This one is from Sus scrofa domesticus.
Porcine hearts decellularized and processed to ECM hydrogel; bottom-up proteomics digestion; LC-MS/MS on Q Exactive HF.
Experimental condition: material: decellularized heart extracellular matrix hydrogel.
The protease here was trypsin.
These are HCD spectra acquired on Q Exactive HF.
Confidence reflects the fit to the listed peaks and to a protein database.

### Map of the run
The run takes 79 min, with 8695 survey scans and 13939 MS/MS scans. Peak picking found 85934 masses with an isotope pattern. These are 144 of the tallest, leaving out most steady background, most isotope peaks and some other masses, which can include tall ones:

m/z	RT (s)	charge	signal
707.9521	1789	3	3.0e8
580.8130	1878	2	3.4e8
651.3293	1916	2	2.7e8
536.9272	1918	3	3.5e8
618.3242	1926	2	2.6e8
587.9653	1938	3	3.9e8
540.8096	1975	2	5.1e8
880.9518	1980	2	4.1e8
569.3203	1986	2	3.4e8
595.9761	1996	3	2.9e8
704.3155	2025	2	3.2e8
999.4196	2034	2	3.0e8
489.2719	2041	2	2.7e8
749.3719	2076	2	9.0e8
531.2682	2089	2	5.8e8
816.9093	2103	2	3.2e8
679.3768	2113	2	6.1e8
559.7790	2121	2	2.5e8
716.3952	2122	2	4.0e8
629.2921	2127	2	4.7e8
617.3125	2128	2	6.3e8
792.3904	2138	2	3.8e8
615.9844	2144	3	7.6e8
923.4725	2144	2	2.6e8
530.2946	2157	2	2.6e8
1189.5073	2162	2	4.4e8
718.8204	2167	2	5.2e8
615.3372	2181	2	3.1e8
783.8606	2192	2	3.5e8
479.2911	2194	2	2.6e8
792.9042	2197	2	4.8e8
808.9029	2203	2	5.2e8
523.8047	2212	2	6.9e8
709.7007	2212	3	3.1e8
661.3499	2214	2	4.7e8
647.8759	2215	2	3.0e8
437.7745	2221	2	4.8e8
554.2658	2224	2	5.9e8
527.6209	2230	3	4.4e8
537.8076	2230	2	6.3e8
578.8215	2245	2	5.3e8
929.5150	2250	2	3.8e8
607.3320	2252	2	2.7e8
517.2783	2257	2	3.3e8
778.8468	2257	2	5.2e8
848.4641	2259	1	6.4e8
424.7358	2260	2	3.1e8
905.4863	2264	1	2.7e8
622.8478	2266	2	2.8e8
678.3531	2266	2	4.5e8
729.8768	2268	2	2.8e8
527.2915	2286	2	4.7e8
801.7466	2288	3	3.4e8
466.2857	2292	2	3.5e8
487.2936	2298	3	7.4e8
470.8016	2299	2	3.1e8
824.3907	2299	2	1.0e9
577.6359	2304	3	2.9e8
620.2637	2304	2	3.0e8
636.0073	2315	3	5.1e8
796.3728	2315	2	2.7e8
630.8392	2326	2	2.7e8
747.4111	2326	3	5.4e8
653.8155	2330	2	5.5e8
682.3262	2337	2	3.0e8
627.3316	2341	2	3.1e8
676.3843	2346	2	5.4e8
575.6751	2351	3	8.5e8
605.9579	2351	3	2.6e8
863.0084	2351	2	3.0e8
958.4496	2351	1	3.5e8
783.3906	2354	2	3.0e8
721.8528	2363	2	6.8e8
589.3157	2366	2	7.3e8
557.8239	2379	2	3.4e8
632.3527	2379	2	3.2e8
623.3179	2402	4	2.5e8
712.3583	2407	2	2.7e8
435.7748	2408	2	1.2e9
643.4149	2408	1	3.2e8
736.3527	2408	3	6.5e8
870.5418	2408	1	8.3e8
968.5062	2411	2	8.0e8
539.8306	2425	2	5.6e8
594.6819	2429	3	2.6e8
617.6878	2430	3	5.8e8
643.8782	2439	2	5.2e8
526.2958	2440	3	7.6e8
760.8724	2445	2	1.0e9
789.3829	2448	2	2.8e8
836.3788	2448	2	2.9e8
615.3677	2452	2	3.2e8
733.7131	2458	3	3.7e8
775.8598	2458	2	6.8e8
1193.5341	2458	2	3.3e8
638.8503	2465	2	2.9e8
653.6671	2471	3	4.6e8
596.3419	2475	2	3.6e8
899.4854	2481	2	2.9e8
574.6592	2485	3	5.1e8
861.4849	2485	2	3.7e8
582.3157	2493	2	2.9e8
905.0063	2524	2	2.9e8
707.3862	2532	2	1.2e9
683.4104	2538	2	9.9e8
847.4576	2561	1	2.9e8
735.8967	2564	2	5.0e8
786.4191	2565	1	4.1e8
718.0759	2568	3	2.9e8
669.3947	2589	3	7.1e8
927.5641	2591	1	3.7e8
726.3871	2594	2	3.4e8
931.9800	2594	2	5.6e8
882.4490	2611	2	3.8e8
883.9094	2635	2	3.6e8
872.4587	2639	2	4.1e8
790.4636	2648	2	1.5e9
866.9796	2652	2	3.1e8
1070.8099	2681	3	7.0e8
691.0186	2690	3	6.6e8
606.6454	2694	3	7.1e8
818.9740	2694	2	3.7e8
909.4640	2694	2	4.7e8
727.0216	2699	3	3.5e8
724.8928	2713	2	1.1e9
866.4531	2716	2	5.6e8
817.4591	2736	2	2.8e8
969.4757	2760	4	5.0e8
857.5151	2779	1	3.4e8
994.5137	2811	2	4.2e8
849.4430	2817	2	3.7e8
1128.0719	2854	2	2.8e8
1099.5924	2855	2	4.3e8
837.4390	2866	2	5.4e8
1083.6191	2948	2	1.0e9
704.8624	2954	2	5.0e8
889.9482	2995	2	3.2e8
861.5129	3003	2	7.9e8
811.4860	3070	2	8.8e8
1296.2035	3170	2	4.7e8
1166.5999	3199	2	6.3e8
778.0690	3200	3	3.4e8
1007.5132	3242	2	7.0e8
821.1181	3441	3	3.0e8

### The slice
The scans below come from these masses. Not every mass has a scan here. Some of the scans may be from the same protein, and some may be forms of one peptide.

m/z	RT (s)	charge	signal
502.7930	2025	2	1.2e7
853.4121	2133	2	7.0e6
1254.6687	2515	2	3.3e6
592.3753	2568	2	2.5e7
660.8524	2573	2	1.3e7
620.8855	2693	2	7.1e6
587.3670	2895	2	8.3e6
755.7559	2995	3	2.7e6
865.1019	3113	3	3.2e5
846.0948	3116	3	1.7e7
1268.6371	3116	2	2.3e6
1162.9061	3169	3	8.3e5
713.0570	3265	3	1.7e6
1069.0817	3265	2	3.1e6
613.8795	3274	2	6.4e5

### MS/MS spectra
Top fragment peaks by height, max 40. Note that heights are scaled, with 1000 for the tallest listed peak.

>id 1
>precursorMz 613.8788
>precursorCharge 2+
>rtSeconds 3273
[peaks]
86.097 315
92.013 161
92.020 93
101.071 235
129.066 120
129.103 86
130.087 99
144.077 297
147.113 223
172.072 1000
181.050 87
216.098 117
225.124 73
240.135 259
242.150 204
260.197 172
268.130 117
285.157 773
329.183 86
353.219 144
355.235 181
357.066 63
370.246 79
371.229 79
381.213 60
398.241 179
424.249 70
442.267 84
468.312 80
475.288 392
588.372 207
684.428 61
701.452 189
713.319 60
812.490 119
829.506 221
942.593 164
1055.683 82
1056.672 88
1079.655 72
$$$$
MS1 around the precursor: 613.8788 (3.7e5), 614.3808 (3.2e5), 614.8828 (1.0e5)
Potential peptides:
* (carb)-QLLQLLSQIK [fairly high]
Protein: Collagen alpha-5(VI) chain (COL6A5, A0A8D1RIC6)
Matched peaks:
* 86.097 = L/I immonium
* 101.071 = Q immonium
* 129.103 = y1-H2O
* 130.087 = y1-NH3
* 144.077 = a1
* 147.113 = y1
* 172.072 = b1
* 216.098 = SQ internal
* 242.150 = LQ internal
* 260.197 = y2
* 268.130 = b2-NH3
* 285.157 = b2
* 329.183 = LSQ internal
* 355.235 = LLQ internal
* 370.246 = a3
* 371.229 = y3-NH3
* 381.213 = b3-NH3
* 398.241 = b3
* 442.267 = QLLS internal
* 475.288 = y4
* 588.372 = y5
* 684.428 = y6-NH3
* 701.452 = y6
* 812.490 = y7-NH3
* 829.506 = y7
* 942.593 = y8
* 1055.683 = y9

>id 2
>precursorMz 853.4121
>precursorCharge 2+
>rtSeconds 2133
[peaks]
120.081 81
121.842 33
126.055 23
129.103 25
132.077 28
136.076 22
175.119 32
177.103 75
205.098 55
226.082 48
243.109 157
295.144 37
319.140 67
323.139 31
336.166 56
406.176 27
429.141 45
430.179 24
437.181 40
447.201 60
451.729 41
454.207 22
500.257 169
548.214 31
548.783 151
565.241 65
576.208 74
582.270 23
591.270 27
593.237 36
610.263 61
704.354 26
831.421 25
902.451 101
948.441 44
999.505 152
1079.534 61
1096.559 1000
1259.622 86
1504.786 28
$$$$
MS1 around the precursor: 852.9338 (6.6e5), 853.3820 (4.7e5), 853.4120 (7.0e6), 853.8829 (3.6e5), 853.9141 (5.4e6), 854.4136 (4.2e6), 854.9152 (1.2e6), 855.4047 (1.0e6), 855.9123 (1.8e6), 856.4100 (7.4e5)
Potential peptides:
* GFNQYPPPTLANAC(cam)R [high]
Protein: Collagen alpha-5(VI) chain (COL6A5, A0A8D1RIC6)
Matched peaks:
* 120.081 = F immonium
* 136.076 = Y immonium
* 175.119 = y1
* 177.103 = a2
* 205.098 = b2
* 243.109 = NQ internal
* 319.140 = b3
* 406.176 = NQY internal
* 447.201 = b4
* 451.729 = y8 2+
* 500.257 = y9 2+
* 548.783 = y10 2+
* 582.270 = a5
* 591.270 = y5
* 593.237 = b5-NH3
* 610.263 = b5
* 704.354 = y6
* 902.451 = y8
* 999.505 = y9
* 1079.534 = y10-NH3
* 1096.559 = y10
* 1259.622 = y11

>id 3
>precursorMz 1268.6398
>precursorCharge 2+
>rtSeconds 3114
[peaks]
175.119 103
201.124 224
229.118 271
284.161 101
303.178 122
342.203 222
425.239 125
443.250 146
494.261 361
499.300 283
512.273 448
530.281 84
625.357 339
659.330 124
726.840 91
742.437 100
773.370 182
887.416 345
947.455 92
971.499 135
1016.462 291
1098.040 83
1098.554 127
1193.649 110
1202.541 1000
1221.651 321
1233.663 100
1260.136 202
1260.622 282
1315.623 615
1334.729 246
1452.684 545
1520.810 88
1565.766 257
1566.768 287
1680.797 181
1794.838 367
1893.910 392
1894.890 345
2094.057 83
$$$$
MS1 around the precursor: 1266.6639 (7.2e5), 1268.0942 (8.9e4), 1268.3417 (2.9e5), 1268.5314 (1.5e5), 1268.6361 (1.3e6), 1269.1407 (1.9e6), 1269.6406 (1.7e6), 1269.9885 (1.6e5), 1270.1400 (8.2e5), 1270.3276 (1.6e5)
Potential peptides:
* DIITSIVNDLHIWENNC(cam)PVGAR [high]
Protein: Collagen alpha-5(VI) chain (COL6A5, A0A8D1RIC6)
Matched peaks:
* 175.119 = y1
* 201.124 = a2
* 229.118 = b2
* 303.178 = y3
* 342.203 = b3
* 425.239 = b4-H2O
* 443.250 = b4
* 499.300 = y5
* 512.273 = b5-H2O
* 530.281 = b5
* 625.357 = b6-H2O
* 659.330 = y6
* 726.840 = y12 2+
* 742.437 = b7
* 773.370 = y7
* 887.416 = y8
* 947.455 = y16 2+
* 971.499 = b9
* 1016.462 = y9
* 1098.040 = y19 2+
* 1193.649 = a11
* 1202.541 = y10
* 1221.651 = b11
* 1315.623 = y11
* 1334.729 = b12
* 1452.684 = y12
* 1520.810 = b13
* 1565.766 = y13
* 1566.768 = y13 13C
* 1680.797 = y14
* 1794.838 = y15
* 1893.910 = y16

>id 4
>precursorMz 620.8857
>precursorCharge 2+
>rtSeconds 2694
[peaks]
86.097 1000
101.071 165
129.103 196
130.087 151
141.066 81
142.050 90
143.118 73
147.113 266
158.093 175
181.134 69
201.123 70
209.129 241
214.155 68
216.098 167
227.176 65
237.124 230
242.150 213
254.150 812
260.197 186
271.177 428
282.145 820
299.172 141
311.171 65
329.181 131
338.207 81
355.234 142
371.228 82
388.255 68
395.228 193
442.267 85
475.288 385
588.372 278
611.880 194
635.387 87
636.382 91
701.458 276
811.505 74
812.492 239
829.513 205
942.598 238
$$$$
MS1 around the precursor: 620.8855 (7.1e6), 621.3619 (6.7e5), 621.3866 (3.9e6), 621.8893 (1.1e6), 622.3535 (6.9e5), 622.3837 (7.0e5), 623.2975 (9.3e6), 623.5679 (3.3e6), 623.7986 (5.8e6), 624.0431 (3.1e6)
Potential peptides:
* (cam)-QLLQLLSQIK [low]
Protein: Collagen alpha-5(VI) chain (COL6A5, A0A8D1RIC6), if the peptide is right
Matched peaks:
* 86.097 = L/I immonium
* 101.071 = Q immonium
* 129.103 = y1-H2O
* 130.087 = y1-NH3
* 147.113 = y1
* 158.093 = a1
* 201.123 = LS internal
* 214.155 = LQ-CO internal
* 216.098 = SQ internal
* 227.176 = LL internal
* 242.150 = LQ internal
* 260.197 = y2
* 271.177 = a2
* 282.145 = b2-NH3
* 299.172 = b2
* 311.171 = LSQ-H2O internal
* 329.181 = LSQ internal
* 355.234 = LLQ internal
* 371.228 = y3-NH3
* 388.255 = y3
* 395.228 = b3-NH3
* 442.267 = QLLS internal
* 475.288 = y4
* 588.372 = y5
* 611.880 = precursor-H2O 2+
* 635.387 = b5-H2O
* 701.458 = y6
* 811.505 = y7-H2O
* 812.492 = y7-NH3
* 829.513 = y7
* 942.598 = y8

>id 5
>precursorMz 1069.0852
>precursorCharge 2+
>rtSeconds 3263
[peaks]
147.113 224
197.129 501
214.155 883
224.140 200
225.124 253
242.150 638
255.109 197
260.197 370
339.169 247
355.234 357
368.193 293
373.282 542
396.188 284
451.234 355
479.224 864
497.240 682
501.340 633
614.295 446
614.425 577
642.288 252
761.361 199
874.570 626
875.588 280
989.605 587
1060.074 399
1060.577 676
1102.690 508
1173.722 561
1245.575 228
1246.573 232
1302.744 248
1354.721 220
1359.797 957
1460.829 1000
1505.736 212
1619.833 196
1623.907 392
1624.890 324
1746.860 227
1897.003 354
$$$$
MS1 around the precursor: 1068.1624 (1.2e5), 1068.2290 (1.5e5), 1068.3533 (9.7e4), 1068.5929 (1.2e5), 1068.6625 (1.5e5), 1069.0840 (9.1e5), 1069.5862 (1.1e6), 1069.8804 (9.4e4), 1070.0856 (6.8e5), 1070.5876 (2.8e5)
Potential peptides:
* QLGGGTYTGEALDFILQIIK [high]
Protein: Collagen alpha-5(VI) chain (COL6A5, A0A8D1RIC6)
Matched peaks:
* 147.113 = y1
* 214.155 = a2
* 224.140 = b2-H2O
* 225.124 = b2-NH3
* 242.150 = b2
* 260.197 = y2
* 339.169 = b4-NH3
* 355.234 = ILQ internal
* 373.282 = y3
* 396.188 = b5-NH3
* 497.240 = b6-NH3
* 501.340 = y4
* 614.425 = y5
* 874.570 = y7
* 989.605 = y8
* 1060.074 = precursor-H2O 2+
* 1060.577 = precursor-NH3 2+
* 1102.690 = y9
* 1173.722 = y10
* 1245.575 = b13-H2O
* 1246.573 = b13-NH3
* 1359.797 = y12
* 1460.829 = y13
* 1505.736 = b15-H2O
* 1623.907 = y14
* 1746.860 = b17-H2O

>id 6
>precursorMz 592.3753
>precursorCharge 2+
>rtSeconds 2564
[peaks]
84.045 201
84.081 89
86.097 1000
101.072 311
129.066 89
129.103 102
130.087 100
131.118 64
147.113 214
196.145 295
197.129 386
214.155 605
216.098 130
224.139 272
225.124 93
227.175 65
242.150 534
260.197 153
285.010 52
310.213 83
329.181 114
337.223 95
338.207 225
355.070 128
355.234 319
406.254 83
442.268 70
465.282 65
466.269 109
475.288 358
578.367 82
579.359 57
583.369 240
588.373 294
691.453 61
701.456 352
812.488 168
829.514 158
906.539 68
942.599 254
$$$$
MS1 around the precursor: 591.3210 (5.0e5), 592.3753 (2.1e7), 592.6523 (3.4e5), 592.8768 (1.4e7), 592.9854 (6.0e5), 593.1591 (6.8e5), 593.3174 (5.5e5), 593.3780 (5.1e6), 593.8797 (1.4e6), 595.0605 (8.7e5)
Against scan 1, this peptide measures about 43.01 Da lighter. Recurring here: that scan's y1, y2, y4, y5, y6, y7 and y8. Shifted by that mass: that scan's b2 to 242.150, b3 to 355.234.
Potential peptides:
* QLLQLLSQIK [high]
Protein: Collagen alpha-5(VI) chain (COL6A5, A0A8D1RIC6)
Matched peaks:
* 84.045 = Q-NH3 immonium
* 84.081 = K-NH3 immonium
* 86.097 = L/I immonium
* 101.072 = a1
* 129.103 = y1-H2O
* 130.087 = y1-NH3
* 147.113 = y1
* 214.155 = a2
* 216.098 = SQ internal
* 224.139 = b2-H2O
* 225.124 = b2-NH3
* 227.175 = LL internal
* 242.150 = b2
* 260.197 = y2
* 329.181 = LSQ internal
* 337.223 = b3-H2O
* 338.207 = b3-NH3
* 355.234 = b3
* 406.254 = y7-H2O 2+
* 442.268 = QLLS internal
* 465.282 = b4-H2O
* 466.269 = b4-NH3
* 475.288 = y4
* 578.367 = b5-H2O
* 583.369 = precursor-H2O 2+
* 588.373 = y5
* 691.453 = b6-H2O
* 701.456 = y6
* 812.488 = y7-NH3
* 829.514 = y7
* 906.539 = b8-H2O
* 942.599 = y8

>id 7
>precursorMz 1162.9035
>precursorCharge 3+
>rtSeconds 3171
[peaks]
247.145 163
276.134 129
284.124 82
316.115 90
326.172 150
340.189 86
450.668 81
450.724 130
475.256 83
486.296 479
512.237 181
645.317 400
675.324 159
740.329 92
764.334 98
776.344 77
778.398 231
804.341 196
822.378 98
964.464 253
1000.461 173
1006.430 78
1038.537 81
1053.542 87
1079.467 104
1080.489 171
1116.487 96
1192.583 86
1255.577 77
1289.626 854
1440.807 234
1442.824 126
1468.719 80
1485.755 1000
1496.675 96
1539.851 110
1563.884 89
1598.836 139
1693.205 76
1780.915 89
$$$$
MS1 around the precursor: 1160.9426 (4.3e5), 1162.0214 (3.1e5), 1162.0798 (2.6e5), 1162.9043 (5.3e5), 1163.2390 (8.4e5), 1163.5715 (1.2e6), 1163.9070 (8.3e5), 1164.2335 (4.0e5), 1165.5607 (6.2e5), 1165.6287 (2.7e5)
Potential peptides:
* VFLDEAFGFDNTGTFQVLPVPLN(deam)GEYEPLEK [fairly high]
Protein: Collagen alpha-5(VI) chain (COL6A5, A0A8D1RIC6)
Matched peaks:
* 247.145 = b2
* 276.134 = FQ internal
* 316.115 = DEA internal
* 326.172 = PLN(deam) internal
* 340.189 = EPL internal
* 475.256 = b4
* 486.296 = y4
* 512.237 = PLN(deam)GE internal
* 645.317 = y11 2+
* 778.398 = y6
* 964.464 = y8
* 1192.583 = y10
* 1255.577 = b11
* 1289.626 = y11
* 1468.719 = y13-NH3
* 1485.755 = y13
* 1496.675 = b14-H2O
* 1598.836 = y14

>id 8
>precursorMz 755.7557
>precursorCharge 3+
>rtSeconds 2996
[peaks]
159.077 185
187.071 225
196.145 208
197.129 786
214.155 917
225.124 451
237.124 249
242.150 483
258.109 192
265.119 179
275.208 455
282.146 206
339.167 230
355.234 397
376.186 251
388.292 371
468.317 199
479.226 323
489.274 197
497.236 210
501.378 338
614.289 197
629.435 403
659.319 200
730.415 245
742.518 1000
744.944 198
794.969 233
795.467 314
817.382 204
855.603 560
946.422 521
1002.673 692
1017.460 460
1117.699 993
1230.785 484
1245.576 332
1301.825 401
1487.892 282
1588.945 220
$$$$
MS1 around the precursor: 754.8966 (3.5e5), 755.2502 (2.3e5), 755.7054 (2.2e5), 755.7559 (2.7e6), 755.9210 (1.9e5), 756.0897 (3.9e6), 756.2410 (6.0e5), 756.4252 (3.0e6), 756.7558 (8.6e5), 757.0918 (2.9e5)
Relative to scan 5, this peptide measures about 128.09 Da heavier. The peaks in common include scan 5's b2. Moved by the same mass: scan 5's y1 to 275.208 (y2 here), y2 to 388.292 (y3 here), y3 to 501.378 (y4 here), y4 to 629.435 (y5 here), y5 to 742.518 (y6 here).
Potential peptides:
* QLGGGTYTGEALDFILQIIKK [high]
Protein: Collagen alpha-5(VI) chain (COL6A5, A0A8D1RIC6)
Matched peaks:
* 159.077 = GT internal
* 187.071 = GE internal
* 214.155 = a2
* 225.124 = b2-NH3
* 237.124 = TY-CO internal
* 242.150 = b2
* 258.109 = GEA internal
* 265.119 = TY internal
* 275.208 = y2
* 282.146 = b3-NH3
* 339.167 = b4-NH3
* 355.234 = ILQ internal
* 376.186 = LDF internal
* 388.292 = y3
* 468.317 = ILQI internal
* 489.274 = LDFI internal
* 497.236 = b6-NH3
* 501.378 = y4
* 629.435 = y5
* 659.319 = b7-H2O
* 742.518 = y6
* 794.969 = y14 2+
* 795.467 = y14 2+ 13C
* 817.382 = b9-H2O
* 855.603 = y7
* 946.422 = b10-H2O
* 1002.673 = y8
* 1017.460 = b11-H2O
* 1117.699 = y9
* 1230.785 = y10
* 1245.576 = b13-H2O
* 1301.825 = y11
* 1487.892 = y13
* 1588.945 = y14

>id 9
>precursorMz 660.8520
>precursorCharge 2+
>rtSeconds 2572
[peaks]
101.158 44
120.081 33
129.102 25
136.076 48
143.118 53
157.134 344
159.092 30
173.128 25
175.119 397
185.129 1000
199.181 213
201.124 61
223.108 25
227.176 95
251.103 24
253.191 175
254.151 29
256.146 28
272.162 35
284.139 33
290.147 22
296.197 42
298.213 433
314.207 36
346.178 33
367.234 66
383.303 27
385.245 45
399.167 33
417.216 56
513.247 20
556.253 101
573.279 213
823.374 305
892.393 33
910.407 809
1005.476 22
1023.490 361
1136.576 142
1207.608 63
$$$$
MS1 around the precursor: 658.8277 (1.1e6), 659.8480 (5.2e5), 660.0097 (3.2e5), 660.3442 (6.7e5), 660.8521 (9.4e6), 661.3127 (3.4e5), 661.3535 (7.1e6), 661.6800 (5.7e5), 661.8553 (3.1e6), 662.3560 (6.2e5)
Potential peptides:
* IALLSYSPWDR [high]
Protein: Collagen alpha-5(VI) chain (COL6A5, A0A8D1RIC6)
Matched peaks:
* 136.076 = Y immonium
* 157.134 = a2
* 159.092 = W immonium
* 173.128 = LS-CO internal
* 175.119 = y1
* 185.129 = b2
* 199.181 = LL-CO internal
* 201.124 = LS internal
* 223.108 = SY-CO internal
* 227.176 = LL internal
* 251.103 = SY internal
* 256.146 = PW-CO internal
* 284.139 = PW internal
* 290.147 = y2
* 296.197 = LLS-H2O internal
* 298.213 = b3
* 314.207 = LLS internal
* 385.245 = ALLS internal
* 399.167 = PWD internal
* 556.253 = y4-NH3
* 573.279 = y4
* 823.374 = y6
* 892.393 = y7-H2O
* 910.407 = y7
* 1005.476 = y8-H2O
* 1023.490 = y8
* 1136.576 = y9
* 1207.608 = y10

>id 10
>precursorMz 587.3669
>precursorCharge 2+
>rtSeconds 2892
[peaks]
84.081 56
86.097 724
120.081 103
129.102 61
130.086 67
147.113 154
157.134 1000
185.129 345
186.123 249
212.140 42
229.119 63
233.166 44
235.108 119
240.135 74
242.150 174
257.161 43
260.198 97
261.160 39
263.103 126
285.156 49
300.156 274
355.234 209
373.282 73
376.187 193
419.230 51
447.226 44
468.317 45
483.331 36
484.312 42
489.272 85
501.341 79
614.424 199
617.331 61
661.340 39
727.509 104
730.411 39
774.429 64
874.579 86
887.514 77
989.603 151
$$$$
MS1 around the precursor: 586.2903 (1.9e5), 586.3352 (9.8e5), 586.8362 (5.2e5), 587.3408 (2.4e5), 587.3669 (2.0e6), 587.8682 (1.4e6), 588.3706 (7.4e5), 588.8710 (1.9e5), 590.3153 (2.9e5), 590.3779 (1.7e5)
Against scan 5, this peptide measures about 963.44 Da lighter. Shared peaks include that scan's y1, y2, y3, y4, y5, y7 and y8.
Potential peptides:
* ALDFILQIIK [high]
Protein: Collagen alpha-5(VI) chain (COL6A5, A0A8D1RIC6)
Matched peaks:
* 84.081 = K-NH3 immonium
* 86.097 = L/I immonium
* 120.081 = F immonium
* 129.102 = y1-H2O
* 130.086 = y1-NH3
* 147.113 = y1
* 157.134 = a2
* 185.129 = b2
* 229.119 = LD internal
* 233.166 = FI-CO internal
* 235.108 = DF-CO internal
* 242.150 = LQ internal
* 260.198 = y2
* 261.160 = FI internal
* 263.103 = DF internal
* 300.156 = b3
* 355.234 = ILQ internal
* 373.282 = y3
* 376.187 = LDF internal
* 419.230 = a4
* 447.226 = b4
* 468.317 = ILQI internal
* 483.331 = y4-H2O
* 484.312 = y4-NH3
* 489.272 = LDFI internal
* 501.341 = y4
* 614.424 = y5
* 727.509 = y6
* 874.579 = y7
* 989.603 = y8

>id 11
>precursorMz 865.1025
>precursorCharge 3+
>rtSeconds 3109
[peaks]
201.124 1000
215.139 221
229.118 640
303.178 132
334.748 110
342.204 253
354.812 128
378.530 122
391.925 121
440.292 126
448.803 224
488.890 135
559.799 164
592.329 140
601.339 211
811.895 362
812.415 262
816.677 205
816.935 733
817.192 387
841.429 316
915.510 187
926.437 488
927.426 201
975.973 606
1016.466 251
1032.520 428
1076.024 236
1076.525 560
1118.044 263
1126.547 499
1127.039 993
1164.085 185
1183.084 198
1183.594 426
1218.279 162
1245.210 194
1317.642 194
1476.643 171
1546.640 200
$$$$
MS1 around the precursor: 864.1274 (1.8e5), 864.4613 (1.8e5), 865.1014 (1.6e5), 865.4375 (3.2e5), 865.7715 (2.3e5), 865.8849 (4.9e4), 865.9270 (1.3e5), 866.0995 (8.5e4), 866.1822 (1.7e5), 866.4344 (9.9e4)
Potential peptides:
* DIITSIVNDLH(cam)IWENNC(cam)PVGAR [very low]
Protein: Collagen alpha-5(VI) chain (COL6A5, A0A8D1RIC6), if the peptide is right
Matched peaks:
* 201.124 = a2
* 215.139 = IT internal
* 229.118 = b2
* 303.178 = y3
* 342.204 = b3
* 811.895 = y13 2+
* 926.437 = y15 2+
* 975.973 = y16 2+
* 1016.466 = y9
* 1032.520 = y17 2+
* 1076.024 = y18 2+
* 1076.525 = y18 2+ 13C
* 1118.044 = y19-NH3 2+
* 1126.547 = y19 2+
* 1183.084 = y20 2+
* 1183.594 = y20 2+ 13C

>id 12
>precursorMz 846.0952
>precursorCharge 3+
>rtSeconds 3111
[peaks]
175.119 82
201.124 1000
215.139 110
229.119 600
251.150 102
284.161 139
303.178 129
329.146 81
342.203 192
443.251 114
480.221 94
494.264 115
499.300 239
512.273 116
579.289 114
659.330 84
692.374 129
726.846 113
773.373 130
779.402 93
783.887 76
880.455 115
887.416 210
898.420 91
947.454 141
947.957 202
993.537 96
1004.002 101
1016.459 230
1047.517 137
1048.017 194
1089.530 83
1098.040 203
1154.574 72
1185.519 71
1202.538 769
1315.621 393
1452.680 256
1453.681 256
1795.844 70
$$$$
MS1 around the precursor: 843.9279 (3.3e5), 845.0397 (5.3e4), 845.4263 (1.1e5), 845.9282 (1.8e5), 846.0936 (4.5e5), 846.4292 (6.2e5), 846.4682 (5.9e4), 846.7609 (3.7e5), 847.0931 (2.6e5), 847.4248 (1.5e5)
The same neutral mass as scan 3, at another charge and at about the same time. Recurring here: that scan's y8, y9, y10, y11, y12, y12 2+, y16 2+ and y19 2+.
Potential peptides:
* DIITSIVNDLHIWENNC(cam)PVGAR [high]
Protein: Collagen alpha-5(VI) chain (COL6A5, A0A8D1RIC6)
Matched peaks:
* 175.119 = y1
* 201.124 = a2
* 215.139 = IT internal
* 229.119 = b2
* 251.150 = LH internal
* 303.178 = y3
* 329.146 = VND internal
* 342.203 = b3
* 443.251 = b4
* 480.221 = NDLH internal
* 499.300 = y5
* 512.273 = b5-H2O
* 659.330 = y6
* 726.846 = y12 2+
* 773.373 = y7
* 887.416 = y8
* 947.454 = y16 2+
* 947.957 = y16 2+ 13C
* 1004.002 = y17 2+
* 1016.459 = y9
* 1047.517 = y18 2+
* 1048.017 = y18 2+ 13C
* 1089.530 = y19-NH3 2+
* 1098.040 = y19 2+
* 1154.574 = y20 2+
* 1185.519 = y10-NH3
* 1202.538 = y10
* 1315.621 = y11
* 1452.680 = y12
* 1453.681 = y12 13C

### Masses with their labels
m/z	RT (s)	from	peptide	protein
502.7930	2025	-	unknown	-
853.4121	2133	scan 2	GFNQYPPPTLANAC(cam)R	COL6A5
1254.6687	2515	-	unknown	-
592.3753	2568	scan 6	QLLQLLSQIK	COL6A5
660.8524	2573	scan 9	IALLSYSPWDR	COL6A5
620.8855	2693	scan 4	(cam)-QLLQLLSQIK (only a guess)	COL6A5, if the peptide is right
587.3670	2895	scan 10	ALDFILQIIK	COL6A5
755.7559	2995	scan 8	QLGGGTYTGEALDFILQIIKK	COL6A5
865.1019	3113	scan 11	DIITSIVNDLH(cam)IWENNC(cam)PVGAR (only a guess)	COL6A5, if the peptide is right
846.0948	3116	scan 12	DIITSIVNDLHIWENNC(cam)PVGAR	COL6A5
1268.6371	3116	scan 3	DIITSIVNDLHIWENNC(cam)PVGAR	COL6A5
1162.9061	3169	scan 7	VFLDEAFGFDNTGTFQVLPVPLN(deam)GEYEPLEK	COL6A5
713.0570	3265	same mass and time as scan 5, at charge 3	QLGGGTYTGEALDFILQIIK	COL6A5
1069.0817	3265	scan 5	QLGGGTYTGEALDFILQIIK	COL6A5
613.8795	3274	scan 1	(carb)-QLLQLLSQIK	COL6A5

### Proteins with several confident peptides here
- Scans 1, 2, 3, 5, 6, 7, 8, 9, 10 and 12: 8 peptides of Collagen alpha-5(VI) chain (COL6A5, A0A8D1RIC6). These scans cover residues 509-529, 1772-1793, 1817-1826, 1898-1928, 2002-2012 and 2156-2170 of its 2593 residues. Scans 4 and 11 may belong here too.